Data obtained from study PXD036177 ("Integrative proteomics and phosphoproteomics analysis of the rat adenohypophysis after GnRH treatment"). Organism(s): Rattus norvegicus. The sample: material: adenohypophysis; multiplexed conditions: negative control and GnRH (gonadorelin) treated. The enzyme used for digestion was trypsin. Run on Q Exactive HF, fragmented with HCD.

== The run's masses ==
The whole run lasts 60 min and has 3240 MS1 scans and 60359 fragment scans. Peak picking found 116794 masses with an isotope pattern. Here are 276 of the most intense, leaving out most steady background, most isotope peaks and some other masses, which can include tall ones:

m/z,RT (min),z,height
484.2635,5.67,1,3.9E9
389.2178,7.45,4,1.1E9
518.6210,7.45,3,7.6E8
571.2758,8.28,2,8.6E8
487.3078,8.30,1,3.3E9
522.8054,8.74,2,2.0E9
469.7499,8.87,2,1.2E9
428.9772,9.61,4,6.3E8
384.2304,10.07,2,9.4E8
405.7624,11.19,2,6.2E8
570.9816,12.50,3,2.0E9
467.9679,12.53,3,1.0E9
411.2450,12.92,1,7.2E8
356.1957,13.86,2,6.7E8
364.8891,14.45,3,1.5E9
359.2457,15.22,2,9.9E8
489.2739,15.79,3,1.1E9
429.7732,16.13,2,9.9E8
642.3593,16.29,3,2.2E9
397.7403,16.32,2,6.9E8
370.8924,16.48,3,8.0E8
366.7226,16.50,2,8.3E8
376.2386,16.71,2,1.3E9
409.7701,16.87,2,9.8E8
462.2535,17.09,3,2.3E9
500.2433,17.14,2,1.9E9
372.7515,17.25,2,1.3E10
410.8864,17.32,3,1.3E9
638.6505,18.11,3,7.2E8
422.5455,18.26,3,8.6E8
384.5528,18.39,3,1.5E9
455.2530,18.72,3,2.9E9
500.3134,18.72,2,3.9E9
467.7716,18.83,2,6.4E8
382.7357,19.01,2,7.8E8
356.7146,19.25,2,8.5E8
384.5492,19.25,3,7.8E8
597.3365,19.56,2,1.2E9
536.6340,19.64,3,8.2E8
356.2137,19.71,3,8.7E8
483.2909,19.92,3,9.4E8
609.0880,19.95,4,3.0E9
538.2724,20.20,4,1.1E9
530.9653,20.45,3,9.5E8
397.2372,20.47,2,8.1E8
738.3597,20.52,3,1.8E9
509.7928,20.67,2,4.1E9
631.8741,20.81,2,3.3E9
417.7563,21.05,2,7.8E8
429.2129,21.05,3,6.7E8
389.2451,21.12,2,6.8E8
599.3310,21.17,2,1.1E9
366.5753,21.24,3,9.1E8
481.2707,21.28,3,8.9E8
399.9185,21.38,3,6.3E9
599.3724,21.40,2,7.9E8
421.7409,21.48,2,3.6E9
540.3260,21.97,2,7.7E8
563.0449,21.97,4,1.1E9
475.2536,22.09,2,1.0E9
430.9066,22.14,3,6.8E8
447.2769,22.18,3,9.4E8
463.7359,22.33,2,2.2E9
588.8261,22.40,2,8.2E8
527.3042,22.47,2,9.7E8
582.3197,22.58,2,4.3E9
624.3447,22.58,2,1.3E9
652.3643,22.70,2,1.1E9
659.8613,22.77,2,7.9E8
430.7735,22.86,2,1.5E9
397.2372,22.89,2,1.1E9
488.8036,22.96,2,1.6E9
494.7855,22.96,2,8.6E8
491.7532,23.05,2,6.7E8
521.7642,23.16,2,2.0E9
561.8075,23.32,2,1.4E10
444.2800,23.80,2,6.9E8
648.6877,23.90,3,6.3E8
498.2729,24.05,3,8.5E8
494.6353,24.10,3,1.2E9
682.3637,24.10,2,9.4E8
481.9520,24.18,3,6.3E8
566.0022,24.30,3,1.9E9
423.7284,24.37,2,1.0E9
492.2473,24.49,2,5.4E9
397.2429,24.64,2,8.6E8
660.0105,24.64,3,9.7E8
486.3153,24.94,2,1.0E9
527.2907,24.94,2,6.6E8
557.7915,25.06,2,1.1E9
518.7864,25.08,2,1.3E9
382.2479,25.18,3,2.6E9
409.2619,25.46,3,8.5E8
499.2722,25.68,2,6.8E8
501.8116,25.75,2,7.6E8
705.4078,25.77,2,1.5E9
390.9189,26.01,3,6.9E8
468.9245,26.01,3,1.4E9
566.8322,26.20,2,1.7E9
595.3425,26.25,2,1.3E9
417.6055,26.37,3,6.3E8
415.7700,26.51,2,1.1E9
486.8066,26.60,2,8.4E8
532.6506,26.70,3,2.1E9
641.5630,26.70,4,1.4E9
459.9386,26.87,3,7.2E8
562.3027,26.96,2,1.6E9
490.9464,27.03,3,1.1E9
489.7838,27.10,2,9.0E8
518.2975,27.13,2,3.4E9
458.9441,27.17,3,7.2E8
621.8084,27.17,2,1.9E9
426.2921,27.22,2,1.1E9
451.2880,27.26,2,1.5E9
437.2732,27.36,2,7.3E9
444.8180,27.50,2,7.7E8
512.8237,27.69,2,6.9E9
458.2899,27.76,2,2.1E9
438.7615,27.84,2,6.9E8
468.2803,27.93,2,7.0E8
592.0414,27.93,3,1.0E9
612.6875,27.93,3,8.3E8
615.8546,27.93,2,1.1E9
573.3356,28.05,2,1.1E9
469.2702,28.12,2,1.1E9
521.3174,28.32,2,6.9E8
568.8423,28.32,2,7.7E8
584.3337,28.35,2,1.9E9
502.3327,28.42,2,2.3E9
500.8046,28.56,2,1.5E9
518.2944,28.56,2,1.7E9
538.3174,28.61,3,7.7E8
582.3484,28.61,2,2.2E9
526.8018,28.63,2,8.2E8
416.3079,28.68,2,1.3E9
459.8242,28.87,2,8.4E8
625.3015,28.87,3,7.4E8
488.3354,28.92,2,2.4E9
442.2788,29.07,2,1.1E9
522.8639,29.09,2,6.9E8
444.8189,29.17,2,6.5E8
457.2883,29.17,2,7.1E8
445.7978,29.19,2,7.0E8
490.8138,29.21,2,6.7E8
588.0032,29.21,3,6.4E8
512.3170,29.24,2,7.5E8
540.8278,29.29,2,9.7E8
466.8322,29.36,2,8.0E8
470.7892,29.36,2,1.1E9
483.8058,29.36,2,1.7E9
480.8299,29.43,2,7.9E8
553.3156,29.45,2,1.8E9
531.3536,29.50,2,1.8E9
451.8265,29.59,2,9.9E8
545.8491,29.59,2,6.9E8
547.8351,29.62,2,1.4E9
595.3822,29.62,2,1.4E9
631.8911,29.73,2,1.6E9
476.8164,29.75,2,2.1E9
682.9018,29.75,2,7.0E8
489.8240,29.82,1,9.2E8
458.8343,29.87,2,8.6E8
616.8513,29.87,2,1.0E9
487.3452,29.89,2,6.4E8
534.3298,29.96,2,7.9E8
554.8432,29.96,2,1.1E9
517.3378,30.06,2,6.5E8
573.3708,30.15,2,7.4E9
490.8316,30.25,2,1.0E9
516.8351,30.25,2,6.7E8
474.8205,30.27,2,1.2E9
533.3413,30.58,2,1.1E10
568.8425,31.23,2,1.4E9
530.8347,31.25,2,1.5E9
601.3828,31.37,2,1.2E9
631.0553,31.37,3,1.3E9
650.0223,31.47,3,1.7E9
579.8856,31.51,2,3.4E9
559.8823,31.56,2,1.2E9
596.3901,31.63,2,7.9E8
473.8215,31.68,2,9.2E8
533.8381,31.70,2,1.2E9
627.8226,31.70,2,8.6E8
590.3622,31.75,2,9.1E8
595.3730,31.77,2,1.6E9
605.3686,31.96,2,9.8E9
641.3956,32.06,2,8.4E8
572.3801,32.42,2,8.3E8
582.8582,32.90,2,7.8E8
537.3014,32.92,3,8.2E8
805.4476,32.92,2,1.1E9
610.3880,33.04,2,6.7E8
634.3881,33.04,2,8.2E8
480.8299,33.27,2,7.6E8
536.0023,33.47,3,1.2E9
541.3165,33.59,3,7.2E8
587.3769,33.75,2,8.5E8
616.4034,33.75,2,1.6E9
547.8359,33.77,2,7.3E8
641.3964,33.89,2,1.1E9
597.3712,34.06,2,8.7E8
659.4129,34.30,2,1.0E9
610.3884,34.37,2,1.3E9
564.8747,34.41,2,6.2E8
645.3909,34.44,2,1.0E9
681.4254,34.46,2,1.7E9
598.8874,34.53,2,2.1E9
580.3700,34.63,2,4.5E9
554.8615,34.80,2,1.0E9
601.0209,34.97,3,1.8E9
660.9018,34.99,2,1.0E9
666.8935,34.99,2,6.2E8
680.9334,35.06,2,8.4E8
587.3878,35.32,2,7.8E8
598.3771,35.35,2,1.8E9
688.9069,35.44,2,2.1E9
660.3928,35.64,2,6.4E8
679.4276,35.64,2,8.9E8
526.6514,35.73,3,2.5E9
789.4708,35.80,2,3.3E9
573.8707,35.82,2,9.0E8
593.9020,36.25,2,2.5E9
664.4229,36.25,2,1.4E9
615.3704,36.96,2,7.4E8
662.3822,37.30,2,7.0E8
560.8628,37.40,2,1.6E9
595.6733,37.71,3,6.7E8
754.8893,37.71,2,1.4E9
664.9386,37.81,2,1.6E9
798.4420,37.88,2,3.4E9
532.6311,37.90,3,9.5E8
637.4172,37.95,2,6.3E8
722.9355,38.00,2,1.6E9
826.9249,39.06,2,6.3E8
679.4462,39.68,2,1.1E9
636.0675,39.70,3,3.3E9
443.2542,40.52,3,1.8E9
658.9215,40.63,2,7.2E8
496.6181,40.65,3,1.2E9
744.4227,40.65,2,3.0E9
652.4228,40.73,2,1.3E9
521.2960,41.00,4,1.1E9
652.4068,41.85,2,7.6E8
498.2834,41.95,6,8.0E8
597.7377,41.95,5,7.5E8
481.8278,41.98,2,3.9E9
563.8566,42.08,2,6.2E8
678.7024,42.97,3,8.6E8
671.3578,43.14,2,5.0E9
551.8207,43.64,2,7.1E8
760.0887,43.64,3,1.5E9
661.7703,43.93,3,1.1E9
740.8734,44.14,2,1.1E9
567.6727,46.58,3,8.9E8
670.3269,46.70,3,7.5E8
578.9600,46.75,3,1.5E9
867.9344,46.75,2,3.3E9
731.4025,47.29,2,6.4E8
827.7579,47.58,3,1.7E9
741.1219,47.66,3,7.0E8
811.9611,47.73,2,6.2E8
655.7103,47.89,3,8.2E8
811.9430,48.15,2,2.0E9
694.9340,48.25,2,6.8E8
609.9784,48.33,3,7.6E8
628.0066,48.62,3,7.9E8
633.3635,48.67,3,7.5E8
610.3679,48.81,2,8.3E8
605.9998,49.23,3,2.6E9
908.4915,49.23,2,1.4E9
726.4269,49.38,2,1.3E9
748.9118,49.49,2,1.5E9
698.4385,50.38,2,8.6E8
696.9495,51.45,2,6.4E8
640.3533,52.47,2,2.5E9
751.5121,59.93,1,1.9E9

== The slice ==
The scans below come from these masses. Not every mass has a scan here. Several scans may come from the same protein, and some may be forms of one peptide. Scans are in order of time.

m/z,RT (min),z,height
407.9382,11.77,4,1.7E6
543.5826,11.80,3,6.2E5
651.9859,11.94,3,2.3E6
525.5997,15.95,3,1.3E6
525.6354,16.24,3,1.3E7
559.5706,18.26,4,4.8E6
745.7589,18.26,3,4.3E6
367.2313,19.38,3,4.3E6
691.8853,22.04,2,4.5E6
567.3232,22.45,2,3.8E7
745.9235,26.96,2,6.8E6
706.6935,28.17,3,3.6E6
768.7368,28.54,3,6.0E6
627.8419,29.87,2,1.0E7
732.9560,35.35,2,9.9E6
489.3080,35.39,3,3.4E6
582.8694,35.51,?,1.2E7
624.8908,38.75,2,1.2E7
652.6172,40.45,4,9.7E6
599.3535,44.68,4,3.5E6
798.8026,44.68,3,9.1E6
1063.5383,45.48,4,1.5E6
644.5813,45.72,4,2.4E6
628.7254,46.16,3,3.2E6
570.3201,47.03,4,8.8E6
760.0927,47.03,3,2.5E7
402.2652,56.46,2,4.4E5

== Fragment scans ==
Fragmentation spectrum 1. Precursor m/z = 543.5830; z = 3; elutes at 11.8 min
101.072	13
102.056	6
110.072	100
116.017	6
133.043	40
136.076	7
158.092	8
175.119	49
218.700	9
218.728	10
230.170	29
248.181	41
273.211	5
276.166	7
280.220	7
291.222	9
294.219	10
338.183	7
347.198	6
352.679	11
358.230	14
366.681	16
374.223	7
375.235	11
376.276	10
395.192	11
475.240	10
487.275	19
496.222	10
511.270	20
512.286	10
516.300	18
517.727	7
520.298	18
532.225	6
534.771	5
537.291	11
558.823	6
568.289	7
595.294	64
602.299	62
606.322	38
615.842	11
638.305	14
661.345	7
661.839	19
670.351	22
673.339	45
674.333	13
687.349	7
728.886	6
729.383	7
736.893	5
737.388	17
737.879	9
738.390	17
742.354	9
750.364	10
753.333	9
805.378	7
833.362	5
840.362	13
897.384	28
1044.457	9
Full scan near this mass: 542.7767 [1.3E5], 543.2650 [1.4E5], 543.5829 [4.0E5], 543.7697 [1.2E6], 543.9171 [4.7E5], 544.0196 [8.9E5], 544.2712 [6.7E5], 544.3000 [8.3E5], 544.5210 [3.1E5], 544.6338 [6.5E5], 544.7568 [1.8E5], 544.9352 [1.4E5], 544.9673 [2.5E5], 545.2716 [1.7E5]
Ions assigned: y1 = 175.119, y2 = 338.183, y3 = 475.240, y4 = 638.305, y5 = 753.333, y6 = 840.362, y7 = 897.384, y8++ = 517.727, b3 = 595.294, b4++ = 366.681, b5++ = 395.192, b7++ = 496.222, y1-NH3 = 158.092, Imm-H = 110.072, Imm-Y = 136.076, whole tag = 230.170
Candidate: [TMT6plex]-YSDHGSDYHYR, probability 99%

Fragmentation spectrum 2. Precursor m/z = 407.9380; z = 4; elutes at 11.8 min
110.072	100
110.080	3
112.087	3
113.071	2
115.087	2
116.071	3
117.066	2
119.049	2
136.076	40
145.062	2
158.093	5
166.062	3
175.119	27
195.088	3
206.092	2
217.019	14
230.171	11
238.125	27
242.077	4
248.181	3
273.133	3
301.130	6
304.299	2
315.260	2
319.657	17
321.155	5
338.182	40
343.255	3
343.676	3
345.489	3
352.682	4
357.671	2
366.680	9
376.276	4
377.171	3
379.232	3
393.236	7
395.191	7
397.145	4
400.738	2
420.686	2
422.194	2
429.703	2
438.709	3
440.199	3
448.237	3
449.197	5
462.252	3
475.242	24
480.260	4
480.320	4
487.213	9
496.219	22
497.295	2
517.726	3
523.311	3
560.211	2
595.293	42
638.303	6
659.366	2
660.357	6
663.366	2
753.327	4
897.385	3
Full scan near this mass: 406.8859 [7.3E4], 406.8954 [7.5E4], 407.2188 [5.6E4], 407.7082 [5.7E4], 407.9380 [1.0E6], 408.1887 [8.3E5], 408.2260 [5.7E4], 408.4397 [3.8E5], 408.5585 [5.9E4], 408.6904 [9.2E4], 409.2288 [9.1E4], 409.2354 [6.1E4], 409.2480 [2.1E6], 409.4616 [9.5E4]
The same neutral mass as scan 1, in a different charge state and at about the same time. Recurring here: scan 1's b7++, y1, y2, y3, y4, y5, y7 and y8++.
Ions assigned: y1 = 175.119, y2 = 338.182, y3 = 475.242, y3++ = 238.125, y4 = 638.303, y4++ = 319.657, y5 = 753.327, y5++ = 377.171, y6++ = 420.686, y7 = 897.385, y7++ = 449.197, y8++ = 517.726, y8+++ = 345.489, b1 = 393.236, b3 = 595.293, b4++ = 366.680, b5++ = 395.191, b6++ = 438.709, b7++ = 496.219, y1-NH3 = 158.093, y2-NH3 = 321.155, b2-H2O = 462.252, b4-H2O++ = 357.671, b6-H2O++ = 429.703, b7-H2O++ = 487.213, internal GS-CO = 117.066, internal GS = 145.062, internal HG = 195.088, internal YH-CO = 273.133, internal YH = 301.130, internal SDHG = 397.145, Imm-H = 110.072, Imm-R-NH3 = 112.087, Imm-Y = 136.076, whole tag = 230.171
Candidate: [TMT6plex]-YSDHGSDYHYR, probability 99%

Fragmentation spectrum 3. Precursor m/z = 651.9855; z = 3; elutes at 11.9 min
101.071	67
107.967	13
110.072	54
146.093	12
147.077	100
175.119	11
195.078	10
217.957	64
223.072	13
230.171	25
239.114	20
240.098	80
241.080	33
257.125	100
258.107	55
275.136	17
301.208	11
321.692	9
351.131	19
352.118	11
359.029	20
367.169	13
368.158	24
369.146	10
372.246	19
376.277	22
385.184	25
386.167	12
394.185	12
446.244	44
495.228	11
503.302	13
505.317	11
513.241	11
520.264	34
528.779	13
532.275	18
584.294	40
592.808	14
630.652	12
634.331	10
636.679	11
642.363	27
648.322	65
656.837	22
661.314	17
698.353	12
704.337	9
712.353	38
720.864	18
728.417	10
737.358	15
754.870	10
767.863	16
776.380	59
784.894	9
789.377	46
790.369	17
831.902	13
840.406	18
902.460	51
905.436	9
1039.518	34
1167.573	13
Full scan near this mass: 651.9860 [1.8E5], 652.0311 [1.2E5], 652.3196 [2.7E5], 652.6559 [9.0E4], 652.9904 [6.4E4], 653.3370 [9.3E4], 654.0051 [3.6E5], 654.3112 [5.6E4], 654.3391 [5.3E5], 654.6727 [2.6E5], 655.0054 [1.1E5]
Ions assigned: y1 = 147.077, y2 = 275.136, b1 = 301.208, b2 = 372.246, b3 = 532.275, b4 = 661.314, b5 = 789.377, b6 = 902.460, b7 = 1039.518, b7++ = 520.264, b8 = 1167.573, b8++ = 584.294, b9++ = 648.322, b10++ = 712.353, b11++ = 776.380, b12++ = 840.406, y2-H2O = 257.125, y2-NH3 = 258.107, y3-H2O = 385.184, y3-NH3 = 386.167, y4-H2O = 513.241, b11-NH3++ = 767.863, b12-NH3++ = 831.902, internal HQQ = 394.185, Imm-Q = 101.071, Imm-H = 110.072, whole tag = 230.171
Candidate: [TMT6plex]-AAC[Carbamidomethyl]EQLHQQQQQQQ, probability 99%

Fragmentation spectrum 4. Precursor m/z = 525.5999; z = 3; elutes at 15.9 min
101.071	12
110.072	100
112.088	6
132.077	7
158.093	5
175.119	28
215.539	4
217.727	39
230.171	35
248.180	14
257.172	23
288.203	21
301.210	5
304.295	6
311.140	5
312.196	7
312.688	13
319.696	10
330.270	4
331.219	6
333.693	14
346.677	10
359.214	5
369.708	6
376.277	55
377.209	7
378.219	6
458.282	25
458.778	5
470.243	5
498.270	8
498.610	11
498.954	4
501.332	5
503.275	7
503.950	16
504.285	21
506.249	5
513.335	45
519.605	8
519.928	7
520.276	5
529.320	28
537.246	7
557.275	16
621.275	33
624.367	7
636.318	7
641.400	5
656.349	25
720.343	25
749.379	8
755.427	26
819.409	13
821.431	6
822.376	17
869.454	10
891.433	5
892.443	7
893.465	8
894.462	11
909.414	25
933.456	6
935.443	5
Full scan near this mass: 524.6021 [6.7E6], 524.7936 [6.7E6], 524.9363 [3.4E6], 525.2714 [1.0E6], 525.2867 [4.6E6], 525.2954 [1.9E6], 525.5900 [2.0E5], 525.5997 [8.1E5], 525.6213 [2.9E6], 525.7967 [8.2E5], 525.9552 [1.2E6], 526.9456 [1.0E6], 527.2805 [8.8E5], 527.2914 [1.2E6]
Ions assigned: y1 = 175.119, y3 = 377.209, y4 = 537.246, y5 = 636.318, y7 = 822.376, y8 = 909.414, b2 = 458.282, b3 = 529.320, b4++ = 333.693, b7++ = 470.243, y1-NH3 = 158.093, a3 = 501.332, parent-NH3+++ = 519.928, Imm-H = 110.072, Imm-R-NH3 = 112.088, whole tag = 230.171
Candidate: [TMT6plex]-IDAHSGEVC[Carbamidomethyl]TTR, probability 99%
Probably co-isolated: [TMT6plex]-EM[Oxidation]DVVNQHK[TMT6plex], charge 3, m/z 525.29; its peaks: y1 = 376.277, b2 = 506.249, y2 = 513.335, b3 = 621.275, b4 = 720.343, b5 = 819.409, b6 = 933.456

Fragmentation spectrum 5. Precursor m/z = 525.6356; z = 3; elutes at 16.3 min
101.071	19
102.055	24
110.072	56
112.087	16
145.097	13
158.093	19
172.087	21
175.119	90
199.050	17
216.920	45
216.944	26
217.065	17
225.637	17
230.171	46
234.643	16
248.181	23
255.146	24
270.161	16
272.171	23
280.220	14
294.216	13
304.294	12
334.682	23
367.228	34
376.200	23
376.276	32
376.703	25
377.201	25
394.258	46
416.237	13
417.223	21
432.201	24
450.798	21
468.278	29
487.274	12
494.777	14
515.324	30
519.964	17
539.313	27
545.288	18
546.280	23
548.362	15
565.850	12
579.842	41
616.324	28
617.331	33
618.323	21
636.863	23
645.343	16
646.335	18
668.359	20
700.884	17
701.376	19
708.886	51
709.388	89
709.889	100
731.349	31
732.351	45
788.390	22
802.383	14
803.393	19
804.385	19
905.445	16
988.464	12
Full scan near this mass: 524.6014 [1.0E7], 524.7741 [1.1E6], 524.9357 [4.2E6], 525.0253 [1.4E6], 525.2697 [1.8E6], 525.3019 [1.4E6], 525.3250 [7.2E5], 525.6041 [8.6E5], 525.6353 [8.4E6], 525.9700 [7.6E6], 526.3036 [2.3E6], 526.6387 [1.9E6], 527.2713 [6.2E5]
Ions assigned: y1 = 175.119, y3 = 417.223, y6 = 788.390, y8 = 988.464, b1++ = 294.216, b3++ = 394.258, b4++ = 450.798, b5++ = 515.324, b6++ = 579.842, b7++ = 636.863, b8++ = 700.884, y1-NH3 = 158.093, parent-NH3+++ = 519.964, Imm-Q = 101.071, Imm-E = 102.055, Imm-R-NH3 = 112.087, whole tag = 230.171
Candidate: [TMT6plex]-K[TMT6plex]AELEENQR, probability 99%

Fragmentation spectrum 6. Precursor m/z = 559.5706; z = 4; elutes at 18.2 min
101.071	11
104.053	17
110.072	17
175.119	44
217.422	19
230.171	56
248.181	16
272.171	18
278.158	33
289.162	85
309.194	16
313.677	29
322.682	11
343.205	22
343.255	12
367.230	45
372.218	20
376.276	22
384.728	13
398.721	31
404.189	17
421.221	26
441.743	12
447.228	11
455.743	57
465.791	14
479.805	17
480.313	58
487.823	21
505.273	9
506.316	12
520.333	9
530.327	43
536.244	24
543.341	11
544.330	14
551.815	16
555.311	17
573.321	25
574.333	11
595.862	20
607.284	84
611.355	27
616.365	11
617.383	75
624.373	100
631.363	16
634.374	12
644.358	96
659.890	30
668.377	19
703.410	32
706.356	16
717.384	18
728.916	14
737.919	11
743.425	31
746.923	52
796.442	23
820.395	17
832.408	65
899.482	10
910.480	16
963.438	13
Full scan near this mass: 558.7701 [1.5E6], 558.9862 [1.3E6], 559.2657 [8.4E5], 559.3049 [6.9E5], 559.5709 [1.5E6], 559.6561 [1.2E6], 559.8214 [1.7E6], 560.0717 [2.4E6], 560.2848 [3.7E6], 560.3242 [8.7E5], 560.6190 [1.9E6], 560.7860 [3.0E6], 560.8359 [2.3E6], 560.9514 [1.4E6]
Ions assigned: y1 = 376.276, y3 = 520.333, y4 = 617.383, y4++ = 309.194, y5++ = 487.823, y7++ = 595.862, y8++ = 624.373, y9++ = 659.890, y10++ = 703.410, y11++ = 746.923, b3 = 573.321, b4 = 644.358, b5 = 743.425, y6-H2O++ = 543.341, y11-H2O++ = 737.919, b7-H2O = 899.482, a4 = 616.365, parent-NH3++++ = 555.311, internal GSEK[TMT6plex] = 631.363, Imm-Q = 101.071, whole tag = 230.171
Candidate: [TMT6plex]-QQSAVSSAGSEK[TMT6plex]PSGK[TMT6plex], probability 99%

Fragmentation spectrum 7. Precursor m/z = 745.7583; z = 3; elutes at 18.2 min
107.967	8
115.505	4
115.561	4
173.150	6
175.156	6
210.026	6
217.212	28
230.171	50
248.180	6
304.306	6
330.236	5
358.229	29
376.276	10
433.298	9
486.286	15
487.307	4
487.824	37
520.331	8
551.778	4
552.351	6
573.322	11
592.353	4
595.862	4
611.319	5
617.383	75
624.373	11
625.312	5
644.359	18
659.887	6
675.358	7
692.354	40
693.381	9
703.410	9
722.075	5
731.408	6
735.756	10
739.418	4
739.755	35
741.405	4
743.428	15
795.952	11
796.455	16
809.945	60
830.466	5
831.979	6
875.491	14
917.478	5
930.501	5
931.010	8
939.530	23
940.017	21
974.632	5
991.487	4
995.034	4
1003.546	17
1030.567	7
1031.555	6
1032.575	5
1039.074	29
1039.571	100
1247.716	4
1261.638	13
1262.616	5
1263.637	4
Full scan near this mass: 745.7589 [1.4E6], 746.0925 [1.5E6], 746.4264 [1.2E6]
The same neutral mass as scan 6, at another charge and at about the same time. The peaks in common include that scan's y1, y3, y4, y5++, y7++, y8++, y9++ and y10++.
Ions assigned: y1 = 376.276, y2 = 433.298, y3 = 520.331, y4 = 617.383, y5 = 974.632, y5++ = 487.824, y6++ = 552.351, y7++ = 595.862, y8++ = 624.373, y9++ = 659.887, y10++ = 703.410, y12++ = 796.455, y13++ = 831.979, y14++ = 875.491, y15++ = 939.530, b1 = 358.229, b2 = 486.286, b3 = 573.322, b4 = 644.359, b5 = 743.428, b6 = 830.466, b7 = 917.478, b11 = 1261.638, b12++ = 809.945, b15++ = 930.501, y15-NH3++ = 931.010, a1 = 330.236, parent-H2O+++ = 739.755, internal EK[TMT6plex] = 487.307, whole tag = 230.171
Candidate: [TMT6plex]-QQSAVSSAGSEK[TMT6plex]PSGK[TMT6plex], probability 99%

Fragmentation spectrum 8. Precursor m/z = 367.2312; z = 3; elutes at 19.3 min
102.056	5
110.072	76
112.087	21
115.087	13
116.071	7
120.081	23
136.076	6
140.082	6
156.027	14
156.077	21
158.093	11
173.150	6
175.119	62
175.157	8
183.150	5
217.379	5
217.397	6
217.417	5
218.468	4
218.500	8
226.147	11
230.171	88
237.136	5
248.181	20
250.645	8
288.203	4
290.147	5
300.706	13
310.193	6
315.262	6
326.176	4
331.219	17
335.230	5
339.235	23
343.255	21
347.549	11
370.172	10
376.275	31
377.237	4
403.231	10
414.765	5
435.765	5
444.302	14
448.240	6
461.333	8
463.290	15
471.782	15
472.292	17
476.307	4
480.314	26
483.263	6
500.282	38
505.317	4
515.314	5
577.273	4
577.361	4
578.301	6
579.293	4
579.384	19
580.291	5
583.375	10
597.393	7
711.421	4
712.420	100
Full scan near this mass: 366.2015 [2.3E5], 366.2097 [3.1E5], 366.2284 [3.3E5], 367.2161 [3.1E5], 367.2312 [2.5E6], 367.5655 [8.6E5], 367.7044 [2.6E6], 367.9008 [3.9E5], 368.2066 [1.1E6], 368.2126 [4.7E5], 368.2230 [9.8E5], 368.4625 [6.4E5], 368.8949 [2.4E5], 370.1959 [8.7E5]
Ions assigned: y1 = 175.119, y2 = 290.147, y3 = 403.231, y4 = 500.282, y4++ = 250.645, b1 = 331.219, b2 = 444.302, b3++ = 300.706, b6++ = 463.290, y1-NH3 = 158.093, y4-NH3 = 483.263, b3-NH3 = 583.375, Imm-R-NH3 = 112.087, whole tag = 230.171
Candidate: [TMT6plex]-TLRPLDR, probability 99%

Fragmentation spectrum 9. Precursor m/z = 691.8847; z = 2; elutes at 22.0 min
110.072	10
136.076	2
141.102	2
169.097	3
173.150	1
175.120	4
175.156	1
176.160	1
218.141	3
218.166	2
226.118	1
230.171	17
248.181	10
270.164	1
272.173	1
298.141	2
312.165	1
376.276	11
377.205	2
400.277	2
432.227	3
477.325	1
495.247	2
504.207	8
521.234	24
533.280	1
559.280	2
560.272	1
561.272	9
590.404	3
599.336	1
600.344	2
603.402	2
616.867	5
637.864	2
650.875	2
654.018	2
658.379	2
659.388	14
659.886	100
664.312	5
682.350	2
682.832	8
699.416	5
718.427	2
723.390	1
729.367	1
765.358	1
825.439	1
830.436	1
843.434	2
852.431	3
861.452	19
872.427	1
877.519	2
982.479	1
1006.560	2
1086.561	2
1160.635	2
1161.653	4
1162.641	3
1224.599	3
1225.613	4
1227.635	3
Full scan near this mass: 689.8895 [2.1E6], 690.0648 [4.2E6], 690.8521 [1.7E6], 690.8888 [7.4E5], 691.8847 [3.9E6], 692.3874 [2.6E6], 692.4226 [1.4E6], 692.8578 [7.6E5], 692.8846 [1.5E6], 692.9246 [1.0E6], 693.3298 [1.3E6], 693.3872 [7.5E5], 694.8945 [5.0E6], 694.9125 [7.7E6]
Ions assigned: y1 = 376.276, y2 = 477.325, y3 = 590.404, y6 = 877.519, y7 = 1006.560, b1 = 377.205, b4 = 664.312, parent-CH4SO++ = 659.886, whole tag = 230.171
Candidate: [TMT6plex]-M[Oxidation]EGTELTK[TMT6plex], probability 90%

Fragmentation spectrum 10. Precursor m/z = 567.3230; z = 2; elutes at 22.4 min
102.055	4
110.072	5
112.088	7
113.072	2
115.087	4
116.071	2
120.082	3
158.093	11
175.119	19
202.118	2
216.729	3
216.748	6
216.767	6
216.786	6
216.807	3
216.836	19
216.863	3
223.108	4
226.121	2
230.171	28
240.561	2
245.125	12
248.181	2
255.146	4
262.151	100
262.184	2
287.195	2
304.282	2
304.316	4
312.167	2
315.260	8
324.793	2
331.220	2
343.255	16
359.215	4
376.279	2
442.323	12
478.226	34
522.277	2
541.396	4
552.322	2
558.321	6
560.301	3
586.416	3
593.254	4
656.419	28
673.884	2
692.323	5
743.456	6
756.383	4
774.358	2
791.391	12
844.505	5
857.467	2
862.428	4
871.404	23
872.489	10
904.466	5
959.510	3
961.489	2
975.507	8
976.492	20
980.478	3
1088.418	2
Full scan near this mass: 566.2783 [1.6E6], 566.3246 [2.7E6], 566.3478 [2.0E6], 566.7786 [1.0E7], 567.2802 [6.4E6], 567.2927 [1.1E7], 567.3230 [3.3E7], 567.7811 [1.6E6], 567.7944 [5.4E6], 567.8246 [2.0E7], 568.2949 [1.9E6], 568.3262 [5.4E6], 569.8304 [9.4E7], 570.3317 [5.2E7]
Ions assigned: y1 = 175.119, y2 = 262.151, y4 = 478.226, y5 = 593.254, y6 = 692.323, y7 = 791.391, b1 = 343.255, b2 = 442.323, b3 = 541.396, b4 = 656.419, b5 = 743.456, b6 = 872.489, y1-NH3 = 158.093, y2-NH3 = 245.125, y7-NH3 = 774.358, a1 = 315.260, a6 = 844.505, parent-H2O++ = 558.321, Imm-E = 102.055, Imm-R-NH3 = 112.088, whole tag = 230.171
Candidate: [TMT6plex]-IVVDSESR, probability 99%

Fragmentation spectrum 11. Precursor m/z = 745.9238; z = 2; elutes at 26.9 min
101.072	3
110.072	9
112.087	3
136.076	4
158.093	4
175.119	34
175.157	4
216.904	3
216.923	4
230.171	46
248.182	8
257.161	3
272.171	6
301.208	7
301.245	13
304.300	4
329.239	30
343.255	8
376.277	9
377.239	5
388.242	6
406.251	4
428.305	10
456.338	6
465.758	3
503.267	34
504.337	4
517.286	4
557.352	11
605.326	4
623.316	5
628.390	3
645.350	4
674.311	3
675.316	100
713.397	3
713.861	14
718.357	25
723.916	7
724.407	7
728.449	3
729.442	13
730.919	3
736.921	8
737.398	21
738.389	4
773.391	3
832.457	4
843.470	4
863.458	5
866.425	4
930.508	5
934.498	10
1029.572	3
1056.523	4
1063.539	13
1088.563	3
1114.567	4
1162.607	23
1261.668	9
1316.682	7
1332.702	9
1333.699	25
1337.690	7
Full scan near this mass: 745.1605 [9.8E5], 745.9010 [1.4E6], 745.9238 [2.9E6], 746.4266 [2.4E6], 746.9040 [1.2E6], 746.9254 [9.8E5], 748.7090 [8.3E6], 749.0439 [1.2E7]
Ions assigned: y1 = 175.119, y8 = 863.458, y9 = 934.498, y10 = 1063.539, y11 = 1162.607, b1 = 329.239, b2 = 428.305, b3 = 557.352, b4 = 628.390, b5 = 729.442, b6 = 843.470, b7 = 930.508, b8 = 1029.572, y1-NH3 = 158.093, y2-NH3 = 257.161, a1 = 301.245, parent-H2O++ = 736.921, parent-NH3++ = 737.398, Imm-R-NH3 = 112.087, whole tag = 230.171
Candidate: [TMT6plex]-VVEATNSVTSVR, probability 99%
Probably co-isolated: [TMT6plex]-FNNLNQQVER, charge 2, m/z 745.90; its peaks: b3 = 605.326, y6 = 773.391, b5 = 832.457, b7 = 1088.563, y9 = 1114.567, b9 = 1316.682

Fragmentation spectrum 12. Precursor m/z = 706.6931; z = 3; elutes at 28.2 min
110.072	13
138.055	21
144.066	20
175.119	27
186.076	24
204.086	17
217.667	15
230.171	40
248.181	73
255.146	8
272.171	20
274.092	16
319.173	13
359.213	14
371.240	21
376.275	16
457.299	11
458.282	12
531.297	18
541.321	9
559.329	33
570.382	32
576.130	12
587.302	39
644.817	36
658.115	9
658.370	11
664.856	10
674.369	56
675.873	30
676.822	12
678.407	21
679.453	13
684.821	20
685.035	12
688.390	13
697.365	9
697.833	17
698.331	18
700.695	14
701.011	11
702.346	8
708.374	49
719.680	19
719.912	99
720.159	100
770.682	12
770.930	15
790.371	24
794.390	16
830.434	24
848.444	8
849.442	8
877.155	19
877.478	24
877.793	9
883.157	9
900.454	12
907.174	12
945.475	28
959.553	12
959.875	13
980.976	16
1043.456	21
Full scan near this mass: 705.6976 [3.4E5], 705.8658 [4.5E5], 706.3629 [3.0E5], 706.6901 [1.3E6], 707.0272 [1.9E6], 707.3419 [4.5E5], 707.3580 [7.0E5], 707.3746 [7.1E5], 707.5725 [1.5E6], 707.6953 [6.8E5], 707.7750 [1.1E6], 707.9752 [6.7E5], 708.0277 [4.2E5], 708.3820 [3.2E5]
Ions assigned: y1 = 175.119, y3 = 319.173, y8 = 790.371, y11++ = 587.302, y12++ = 644.817, y15++ = 794.390, b3 = 531.297, b7 = 945.475, b10++ = 664.856, b15++ = 900.454, parent-H2O+++ = 700.695, parent-NH3+++ = 701.011, whole tag = 230.171
Candidate: [TMT6plex]-SVDALDDINRPGSTESGR, probability 90%

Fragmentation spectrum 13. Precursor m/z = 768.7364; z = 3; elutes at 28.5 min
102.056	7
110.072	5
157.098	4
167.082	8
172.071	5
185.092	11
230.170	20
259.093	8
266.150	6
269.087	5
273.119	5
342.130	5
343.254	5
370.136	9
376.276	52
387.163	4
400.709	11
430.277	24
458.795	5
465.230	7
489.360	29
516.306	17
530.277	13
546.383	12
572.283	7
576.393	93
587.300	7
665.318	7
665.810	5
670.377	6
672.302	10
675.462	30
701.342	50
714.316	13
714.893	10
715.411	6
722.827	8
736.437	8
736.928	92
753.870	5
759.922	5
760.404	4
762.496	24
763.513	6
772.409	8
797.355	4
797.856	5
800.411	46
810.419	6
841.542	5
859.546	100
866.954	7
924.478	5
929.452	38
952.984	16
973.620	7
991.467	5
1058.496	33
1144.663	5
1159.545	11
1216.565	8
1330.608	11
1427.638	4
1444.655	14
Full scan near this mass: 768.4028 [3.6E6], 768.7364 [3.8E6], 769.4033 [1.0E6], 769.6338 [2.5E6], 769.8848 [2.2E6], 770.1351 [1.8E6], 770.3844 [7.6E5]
Ions assigned: y1 = 376.276, y2 = 489.360, y3 = 576.393, y4 = 675.462, y5 = 762.496, y6 = 859.546, y6++ = 430.277, y9 = 1144.663, b4 = 530.277, b5 = 587.300, b6 = 701.342, b7 = 800.411, b8 = 929.452, b9 = 1058.496, b10 = 1159.545, b11 = 1216.565, b12 = 1330.608, b13 = 1444.655, y6-H2O = 841.542, b13-NH3 = 1427.638, internal PS-CO = 157.098, internal PS-H2O = 167.082, internal GN = 172.071, internal PS = 185.092, internal EE = 259.093, internal TGN = 273.119, internal TGNN = 387.163, Imm-E = 102.056, whole tag = 230.170
Candidate: [TMT6plex]-GGGEGNVEETGNNPSVSLK[TMT6plex] selected as M+1, probability 99%

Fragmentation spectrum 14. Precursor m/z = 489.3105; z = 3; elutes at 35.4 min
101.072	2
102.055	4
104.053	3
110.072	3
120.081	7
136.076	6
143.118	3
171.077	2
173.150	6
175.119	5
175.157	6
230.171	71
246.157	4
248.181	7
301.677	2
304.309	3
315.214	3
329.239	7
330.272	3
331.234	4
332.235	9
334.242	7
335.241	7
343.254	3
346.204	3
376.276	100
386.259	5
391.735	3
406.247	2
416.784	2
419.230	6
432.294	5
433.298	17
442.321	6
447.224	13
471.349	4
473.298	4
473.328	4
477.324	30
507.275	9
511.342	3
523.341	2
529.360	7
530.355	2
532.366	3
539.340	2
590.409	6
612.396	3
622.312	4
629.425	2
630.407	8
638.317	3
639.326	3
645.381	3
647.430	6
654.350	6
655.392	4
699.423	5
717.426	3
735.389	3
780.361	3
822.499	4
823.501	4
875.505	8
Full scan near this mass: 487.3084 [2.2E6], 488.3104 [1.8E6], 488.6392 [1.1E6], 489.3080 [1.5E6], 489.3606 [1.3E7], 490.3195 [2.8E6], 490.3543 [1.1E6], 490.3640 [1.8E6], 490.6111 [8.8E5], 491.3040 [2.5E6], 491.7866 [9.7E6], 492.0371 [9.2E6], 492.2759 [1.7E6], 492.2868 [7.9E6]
Ions assigned: y1 = 376.276, y2 = 477.324, y3 = 590.409, y4 = 647.430, b1 = 329.239, b2 = 442.321, b3 = 529.360, b4 = 630.407, b7 = 875.505, y4-H2O = 629.425, y4-H2O++ = 315.214, b3-H2O = 511.342, b4-H2O = 612.396, b5-H2O = 699.423, whole tag = 230.171
Candidate: [TMT6plex]-VLSTSTGLTK[TMT6plex] selected as M+1, probability 99%

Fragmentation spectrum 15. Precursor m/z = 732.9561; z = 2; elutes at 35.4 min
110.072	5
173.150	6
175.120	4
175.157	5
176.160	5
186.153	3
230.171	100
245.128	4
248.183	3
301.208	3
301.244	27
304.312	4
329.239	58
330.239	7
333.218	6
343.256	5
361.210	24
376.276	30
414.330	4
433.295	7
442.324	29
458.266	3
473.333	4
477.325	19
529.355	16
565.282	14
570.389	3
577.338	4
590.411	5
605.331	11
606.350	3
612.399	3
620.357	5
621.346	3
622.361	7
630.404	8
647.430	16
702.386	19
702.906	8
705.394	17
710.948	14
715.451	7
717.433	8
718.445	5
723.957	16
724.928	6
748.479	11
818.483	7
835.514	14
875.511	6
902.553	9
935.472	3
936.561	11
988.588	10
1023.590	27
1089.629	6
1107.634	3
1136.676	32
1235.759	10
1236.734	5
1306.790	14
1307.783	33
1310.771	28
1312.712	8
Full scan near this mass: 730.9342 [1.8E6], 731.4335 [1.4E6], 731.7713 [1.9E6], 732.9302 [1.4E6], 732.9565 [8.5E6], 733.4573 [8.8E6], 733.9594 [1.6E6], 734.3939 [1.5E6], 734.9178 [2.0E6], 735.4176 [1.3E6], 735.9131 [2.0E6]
Ions assigned: y1 = 376.276, y2 = 477.325, y3 = 590.411, y4 = 647.430, y5 = 748.479, y6 = 835.514, y7 = 936.561, y8 = 1023.590, y9 = 1136.676, b1 = 329.239, b2 = 442.324, b3 = 529.355, b4 = 630.404, b5 = 717.433, b6 = 818.483, b7 = 875.511, b8 = 988.588, b9 = 1089.629, b4-H2O = 612.399, a1 = 301.244, a2 = 414.330, parent-H2O++ = 723.957, whole tag = 230.171
Candidate: [TMT6plex]-VLSTSTGLTK[TMT6plex], probability 99%

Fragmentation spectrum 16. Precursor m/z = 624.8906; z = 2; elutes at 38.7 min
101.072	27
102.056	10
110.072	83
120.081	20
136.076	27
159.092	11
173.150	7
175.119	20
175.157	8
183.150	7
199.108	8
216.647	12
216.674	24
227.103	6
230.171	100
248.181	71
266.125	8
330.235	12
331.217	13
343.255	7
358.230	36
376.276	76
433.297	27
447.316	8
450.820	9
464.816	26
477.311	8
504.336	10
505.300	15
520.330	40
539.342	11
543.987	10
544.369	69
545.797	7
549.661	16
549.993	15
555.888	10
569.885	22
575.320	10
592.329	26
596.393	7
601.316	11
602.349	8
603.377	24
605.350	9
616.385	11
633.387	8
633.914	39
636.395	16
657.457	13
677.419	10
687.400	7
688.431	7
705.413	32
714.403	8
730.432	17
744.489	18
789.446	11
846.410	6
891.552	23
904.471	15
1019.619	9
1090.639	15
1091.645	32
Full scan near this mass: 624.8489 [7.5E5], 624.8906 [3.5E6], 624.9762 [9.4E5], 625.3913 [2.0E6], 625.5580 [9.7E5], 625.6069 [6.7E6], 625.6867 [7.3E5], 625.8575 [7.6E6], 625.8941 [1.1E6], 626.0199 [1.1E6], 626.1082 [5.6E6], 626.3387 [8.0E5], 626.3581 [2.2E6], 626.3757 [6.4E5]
Ions assigned: y1 = 376.276, y2 = 447.316, y3 = 544.369, y4 = 657.457, y5 = 744.489, y6 = 891.552, b1 = 358.230, b2 = 505.300, b3 = 592.329, b4 = 705.413, b4-H2O = 687.400, a1 = 330.235, a2 = 477.311, a4 = 677.419, parent-NH3++ = 616.385, Imm-Q = 101.072, Imm-F = 120.081, whole tag = 230.171
Candidate: [TMT6plex]-QFSLPAK[TMT6plex], probability 99%

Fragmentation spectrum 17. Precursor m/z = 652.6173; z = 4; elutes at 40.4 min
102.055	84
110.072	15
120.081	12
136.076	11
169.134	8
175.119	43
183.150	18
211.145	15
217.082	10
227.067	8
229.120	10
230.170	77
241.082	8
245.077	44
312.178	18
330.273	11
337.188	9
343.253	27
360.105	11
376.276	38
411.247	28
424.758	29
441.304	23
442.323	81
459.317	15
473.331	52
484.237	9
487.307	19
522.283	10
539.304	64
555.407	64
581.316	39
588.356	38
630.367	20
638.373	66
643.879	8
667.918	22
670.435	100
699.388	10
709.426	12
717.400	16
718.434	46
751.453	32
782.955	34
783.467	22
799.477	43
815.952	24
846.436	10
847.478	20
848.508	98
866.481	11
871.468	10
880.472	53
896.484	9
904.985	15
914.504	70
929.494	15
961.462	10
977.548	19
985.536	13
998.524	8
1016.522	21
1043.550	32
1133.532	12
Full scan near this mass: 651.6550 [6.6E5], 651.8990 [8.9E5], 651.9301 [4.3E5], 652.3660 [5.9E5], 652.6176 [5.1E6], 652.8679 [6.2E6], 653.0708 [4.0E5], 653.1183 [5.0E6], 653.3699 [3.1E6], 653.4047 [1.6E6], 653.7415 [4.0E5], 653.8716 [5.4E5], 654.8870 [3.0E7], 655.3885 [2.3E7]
Ions assigned: y1 = 175.119, y2 = 312.178, y3 = 411.247, y4 = 539.304, y5 = 638.373, y6 = 751.453, y7 = 848.508, y7++ = 424.758, y8 = 977.548, y10++ = 718.434, y11++ = 782.955, y12++ = 847.478, y13++ = 904.985, b1 = 343.253, b2 = 442.323, b3 = 555.407, b4 = 670.435, b5 = 799.477, b6 = 914.504, b7 = 1043.550, b10++ = 815.952, b11++ = 880.472, b13++ = 985.536, y4-NH3 = 522.283, y10-H2O++ = 709.426, b11-H2O++ = 871.468, internal PL-CO = 183.150, internal PL = 211.145, internal DE-CO = 217.082, internal DE-H2O = 227.067, internal LD = 229.120, internal DE = 245.077, internal DED = 360.105, internal TK[TMT6plex]-H2O = 441.304, internal TK[TMT6plex] = 459.317, internal K[TMT6plex]E = 487.307, internal ETK[TMT6plex] = 588.356, internal EETK[TMT6plex] = 717.400, Imm-E = 102.055, Imm-H = 110.072, whole tag = 230.170
Candidate: [TMT6plex]-LVLDEDEETK[TMT6plex]EPLVQVHR, probability 99%

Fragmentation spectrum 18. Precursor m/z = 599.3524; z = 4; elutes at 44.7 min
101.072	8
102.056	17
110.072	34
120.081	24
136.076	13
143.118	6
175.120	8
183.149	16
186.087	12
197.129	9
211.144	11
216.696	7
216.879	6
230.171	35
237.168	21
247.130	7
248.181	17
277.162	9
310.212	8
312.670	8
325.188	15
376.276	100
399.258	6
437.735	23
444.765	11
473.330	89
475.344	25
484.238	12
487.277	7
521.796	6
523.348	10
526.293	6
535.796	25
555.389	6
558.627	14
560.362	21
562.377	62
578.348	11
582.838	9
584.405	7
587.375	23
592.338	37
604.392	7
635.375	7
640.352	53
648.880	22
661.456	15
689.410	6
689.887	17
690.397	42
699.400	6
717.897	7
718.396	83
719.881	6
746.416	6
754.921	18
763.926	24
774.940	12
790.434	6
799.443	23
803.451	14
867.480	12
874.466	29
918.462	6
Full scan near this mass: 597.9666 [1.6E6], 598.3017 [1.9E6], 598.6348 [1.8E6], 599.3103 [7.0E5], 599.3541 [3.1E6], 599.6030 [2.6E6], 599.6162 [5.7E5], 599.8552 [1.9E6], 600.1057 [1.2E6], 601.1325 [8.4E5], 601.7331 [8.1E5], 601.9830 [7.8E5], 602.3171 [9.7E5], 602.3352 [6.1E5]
Ions assigned: y1 = 376.276, y2 = 475.344, y3 = 562.377, b4++ = 444.765, b5++ = 526.293, b6++ = 582.838, b7++ = 640.352, b8++ = 689.887, b9++ = 718.396, b10++ = 774.940, b11++ = 803.451, b12++ = 867.480, Imm-Q = 101.072, Imm-E = 102.056, Imm-Y = 136.076, whole tag = 230.171
Candidate: [TMT6plex]-EK[TMT6plex]GDYLDVGIGQVSVK[TMT6plex], probability 99%

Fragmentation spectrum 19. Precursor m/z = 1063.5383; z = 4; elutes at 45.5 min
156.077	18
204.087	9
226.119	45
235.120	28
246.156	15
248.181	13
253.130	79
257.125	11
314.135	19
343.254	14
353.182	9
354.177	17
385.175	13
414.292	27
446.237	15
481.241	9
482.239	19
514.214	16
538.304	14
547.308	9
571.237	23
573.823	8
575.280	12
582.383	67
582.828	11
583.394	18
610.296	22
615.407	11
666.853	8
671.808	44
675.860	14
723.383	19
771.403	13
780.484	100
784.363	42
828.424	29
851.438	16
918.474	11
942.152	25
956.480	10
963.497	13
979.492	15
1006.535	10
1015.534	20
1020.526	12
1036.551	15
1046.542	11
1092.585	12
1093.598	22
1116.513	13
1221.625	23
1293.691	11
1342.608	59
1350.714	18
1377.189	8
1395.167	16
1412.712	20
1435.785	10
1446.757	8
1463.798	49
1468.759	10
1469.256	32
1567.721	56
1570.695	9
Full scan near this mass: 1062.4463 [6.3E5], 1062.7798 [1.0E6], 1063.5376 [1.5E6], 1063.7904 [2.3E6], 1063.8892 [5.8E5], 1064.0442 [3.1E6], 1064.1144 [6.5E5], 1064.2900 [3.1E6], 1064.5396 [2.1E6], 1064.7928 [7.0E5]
Ions assigned: y2 = 246.156, y4 = 446.237, y5 = 575.280, y7 = 771.403, y8 = 828.424, y9 = 956.480, y10 = 1116.513, y12 = 1342.608, y12++ = 671.808, y14 = 1567.721, y14++ = 784.363, b1 = 343.254, b2 = 414.292, b4 = 582.383, b6 = 780.484, b11 = 1293.691, b12 = 1350.714, b13 = 1463.798, internal PQ = 226.119, internal QQ = 257.125, internal PTD = 314.135, internal PQQ = 354.177, internal PTDA = 385.175, internal PQQQ = 482.239, internal PTDAE = 514.214, internal PTDAEG = 571.237, internal PQQQQ = 610.296, internal PQQQQL = 723.383
Candidate: [TMT6plex]-IAPAPTPTDAEGLPQQQQLQQLEPQPEC[Carbamidomethyl]QGPVEAEAR, probability 90%

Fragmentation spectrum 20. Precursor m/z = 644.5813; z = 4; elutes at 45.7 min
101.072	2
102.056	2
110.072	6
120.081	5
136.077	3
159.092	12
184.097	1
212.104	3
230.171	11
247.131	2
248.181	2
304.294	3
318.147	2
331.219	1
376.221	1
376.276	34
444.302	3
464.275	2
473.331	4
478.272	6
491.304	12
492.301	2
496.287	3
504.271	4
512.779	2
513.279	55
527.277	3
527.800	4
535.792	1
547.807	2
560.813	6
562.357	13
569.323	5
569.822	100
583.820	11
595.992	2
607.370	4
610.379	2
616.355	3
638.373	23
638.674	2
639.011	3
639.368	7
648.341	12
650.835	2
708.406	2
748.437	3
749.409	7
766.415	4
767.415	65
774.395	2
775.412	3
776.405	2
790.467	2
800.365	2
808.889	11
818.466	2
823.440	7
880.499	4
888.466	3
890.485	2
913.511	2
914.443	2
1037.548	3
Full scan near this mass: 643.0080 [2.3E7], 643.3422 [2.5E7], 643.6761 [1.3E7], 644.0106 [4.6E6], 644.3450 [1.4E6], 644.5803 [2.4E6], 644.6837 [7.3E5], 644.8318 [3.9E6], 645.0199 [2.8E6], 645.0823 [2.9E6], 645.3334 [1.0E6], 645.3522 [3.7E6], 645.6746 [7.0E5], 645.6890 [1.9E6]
Ions assigned: y1 = 376.276, y2 = 562.357, y3 = 748.437, b5 = 818.466, b6++ = 478.272, b7++ = 527.800, b9++ = 650.835, b12++ = 808.889, b14++ = 914.443, b12-NH3++ = 800.365, Imm-H = 110.072, Imm-F = 120.081, Imm-W = 159.092, whole tag = 230.171
Candidate: [TMT6plex]-RGDFIHVMDNSDPNWWK[TMT6plex], probability 99%

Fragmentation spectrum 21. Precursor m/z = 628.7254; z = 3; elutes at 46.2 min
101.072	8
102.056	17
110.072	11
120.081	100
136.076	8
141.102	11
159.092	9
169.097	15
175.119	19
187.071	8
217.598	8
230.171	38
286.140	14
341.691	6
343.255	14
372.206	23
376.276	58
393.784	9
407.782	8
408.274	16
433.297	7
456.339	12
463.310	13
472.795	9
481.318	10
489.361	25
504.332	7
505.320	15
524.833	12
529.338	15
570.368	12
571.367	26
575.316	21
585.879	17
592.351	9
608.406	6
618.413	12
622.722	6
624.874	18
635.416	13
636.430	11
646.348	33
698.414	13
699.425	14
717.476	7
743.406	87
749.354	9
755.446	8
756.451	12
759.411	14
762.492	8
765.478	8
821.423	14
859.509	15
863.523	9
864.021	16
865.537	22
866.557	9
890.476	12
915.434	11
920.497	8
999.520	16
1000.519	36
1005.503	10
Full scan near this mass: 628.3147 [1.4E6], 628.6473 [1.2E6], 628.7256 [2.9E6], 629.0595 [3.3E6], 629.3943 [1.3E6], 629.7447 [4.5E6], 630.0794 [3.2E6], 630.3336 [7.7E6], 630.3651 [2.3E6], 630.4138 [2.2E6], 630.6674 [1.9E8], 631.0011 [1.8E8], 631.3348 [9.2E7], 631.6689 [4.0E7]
Ions assigned: y1 = 376.276, y2 = 489.361, y3 = 636.430, y4 = 765.478, y8++ = 592.351, b4++ = 407.782, b5++ = 481.318, b6++ = 524.833, b8++ = 624.874, b9++ = 698.414, parent-H2O+++ = 622.722, Imm-E = 102.056, Imm-F = 120.081, whole tag = 230.171
Candidate: [TMT6plex]-K[TMT6plex]GGIFSAEFLK[TMT6plex], probability 99%

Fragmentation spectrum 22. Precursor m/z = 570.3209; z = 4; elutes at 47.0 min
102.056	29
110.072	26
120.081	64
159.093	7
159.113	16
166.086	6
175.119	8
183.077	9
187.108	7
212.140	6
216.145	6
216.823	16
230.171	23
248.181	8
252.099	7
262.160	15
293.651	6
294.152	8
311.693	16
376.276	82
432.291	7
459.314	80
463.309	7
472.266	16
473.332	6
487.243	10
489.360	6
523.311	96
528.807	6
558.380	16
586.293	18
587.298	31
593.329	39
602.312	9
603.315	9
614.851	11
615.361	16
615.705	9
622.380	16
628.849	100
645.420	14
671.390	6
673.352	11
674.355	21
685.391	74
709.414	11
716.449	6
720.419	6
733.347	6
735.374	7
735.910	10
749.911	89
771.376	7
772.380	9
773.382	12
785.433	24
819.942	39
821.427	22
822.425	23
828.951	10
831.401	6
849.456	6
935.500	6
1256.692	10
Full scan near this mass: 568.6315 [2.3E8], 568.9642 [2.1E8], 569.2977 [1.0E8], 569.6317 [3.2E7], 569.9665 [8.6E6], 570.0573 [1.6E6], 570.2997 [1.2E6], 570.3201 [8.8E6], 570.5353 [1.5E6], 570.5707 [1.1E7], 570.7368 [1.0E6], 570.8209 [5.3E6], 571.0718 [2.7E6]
Ions assigned: y1 = 376.276, y2 = 523.311, y2++ = 262.160, y3 = 622.380, y3++ = 311.693, y4 = 709.414, b6++ = 472.266, b7++ = 528.807, b8++ = 593.329, b9 = 1256.692, b9++ = 628.849, b10++ = 685.391, b11++ = 749.911, b12++ = 785.433, b13++ = 828.951, y2-CH4SO = 459.314, y3-CH4SO = 558.380, y4-CH4SO = 645.420, y5-CH4SO = 716.449, y9-NH3++ = 603.315, b13-H2O++ = 819.942, internal SV-CO = 159.113, internal SV = 187.108, Imm-E = 102.056, whole tag = 230.171
Candidate: [TMT6plex]-TIRPMDIEAIEASVM[Oxidation]K[TMT6plex], probability 99%

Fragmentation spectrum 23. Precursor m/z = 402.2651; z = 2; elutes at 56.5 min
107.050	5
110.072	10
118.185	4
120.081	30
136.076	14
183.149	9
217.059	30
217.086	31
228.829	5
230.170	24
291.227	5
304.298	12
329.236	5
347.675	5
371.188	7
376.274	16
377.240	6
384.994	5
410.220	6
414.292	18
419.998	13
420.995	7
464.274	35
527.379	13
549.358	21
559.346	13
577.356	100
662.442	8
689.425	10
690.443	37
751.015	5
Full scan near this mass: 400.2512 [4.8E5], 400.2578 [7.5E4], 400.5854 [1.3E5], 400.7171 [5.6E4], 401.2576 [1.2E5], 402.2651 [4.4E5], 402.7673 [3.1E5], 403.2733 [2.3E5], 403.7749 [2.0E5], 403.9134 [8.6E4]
Ions assigned: none
Candidate: not identified

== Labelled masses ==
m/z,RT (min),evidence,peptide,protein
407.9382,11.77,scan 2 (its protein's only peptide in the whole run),[TMT6plex]-YSDHGSDYHYR,Rbm7 (rests on one peptide)
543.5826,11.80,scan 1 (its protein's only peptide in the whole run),[TMT6plex]-YSDHGSDYHYR,Rbm7 (rests on one peptide)
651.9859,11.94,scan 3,[TMT6plex]-AAC[Carbamidomethyl]EQLHQQQQQQQ,Pura
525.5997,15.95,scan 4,[TMT6plex]-IDAHSGEVC[Carbamidomethyl]TTR,Dchs1
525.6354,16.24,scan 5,[TMT6plex]-K[TMT6plex]AELEENQR,Atrx
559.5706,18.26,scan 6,[TMT6plex]-QQSAVSSAGSEK[TMT6plex]PSGK[TMT6plex],Atrx
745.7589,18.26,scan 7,[TMT6plex]-QQSAVSSAGSEK[TMT6plex]PSGK[TMT6plex],Atrx
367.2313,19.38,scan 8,[TMT6plex]-TLRPLDR,Dchs1
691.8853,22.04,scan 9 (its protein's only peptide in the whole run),[TMT6plex]-M[Oxidation]EGTELTK[TMT6plex],Bbx (rests on one peptide)
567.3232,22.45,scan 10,[TMT6plex]-IVVDSESR,Rbm26
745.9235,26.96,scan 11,[TMT6plex]-VVEATNSVTSVR,Atrx
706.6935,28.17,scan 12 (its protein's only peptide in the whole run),[TMT6plex]-SVDALDDINRPGSTESGR,Lsr (rests on one peptide)
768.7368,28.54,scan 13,[TMT6plex]-GGGEGNVEETGNNPSVSLK[TMT6plex] selected as M+1,Atrx
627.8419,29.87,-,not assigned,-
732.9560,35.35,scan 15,[TMT6plex]-VLSTSTGLTK[TMT6plex],Rbm26
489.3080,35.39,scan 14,[TMT6plex]-VLSTSTGLTK[TMT6plex] selected as M+1,Rbm26
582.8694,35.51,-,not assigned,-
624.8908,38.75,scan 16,[TMT6plex]-QFSLPAK[TMT6plex],Atrx
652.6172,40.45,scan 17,[TMT6plex]-LVLDEDEETK[TMT6plex]EPLVQVHR,Atrx
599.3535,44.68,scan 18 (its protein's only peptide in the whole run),[TMT6plex]-EK[TMT6plex]GDYLDVGIGQVSVK[TMT6plex],Ddhd2 (rests on one peptide)
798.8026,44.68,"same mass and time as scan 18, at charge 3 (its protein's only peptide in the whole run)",[TMT6plex]-EK[TMT6plex]GDYLDVGIGQVSVK[TMT6plex],Ddhd2 (rests on one peptide)
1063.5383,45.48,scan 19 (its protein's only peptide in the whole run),[TMT6plex]-IAPAPTPTDAEGLPQQQQLQQLEPQPEC[Carbamidomethyl]QGPVEAEAR,Ppp1r3f (rests on one peptide)
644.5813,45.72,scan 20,[TMT6plex]-RGDFIHVMDNSDPNWWK[TMT6plex],Grb2
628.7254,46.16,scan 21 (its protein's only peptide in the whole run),[TMT6plex]-K[TMT6plex]GGIFSAEFLK[TMT6plex],Bnip3l (rests on one peptide)
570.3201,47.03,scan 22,[TMT6plex]-TIRPMDIEAIEASVM[Oxidation]K[TMT6plex],Pdhb
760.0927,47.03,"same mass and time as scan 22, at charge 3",[TMT6plex]-TIRPMDIEAIEASVM[Oxidation]K[TMT6plex],Pdhb
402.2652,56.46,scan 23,not assigned,-

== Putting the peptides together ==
- Scans 4 and 8: 2 peptides of Protocadherin-16 (Dchs1, D4ACX8). These scans cover residues 625-636 and 842-848 of its 3291 residues.
- Scans 5, 6, 7, 11, 13, 16 and 17: 6 peptides of Transcriptional regulator ATRX (Atrx, A0A8I6GFB1). These scans cover residues 898-913, 1077-1083, 1393-1401, 1515-1532, 1943-1961 and 2314-2325 of its 2471 residues.
- Scans 10, 14 and 15: 2 peptides of RNA binding motif protein 26 (Rbm26, D3ZRC3). These scans cover residues 493-500 and 697-706 of its 1017 residues.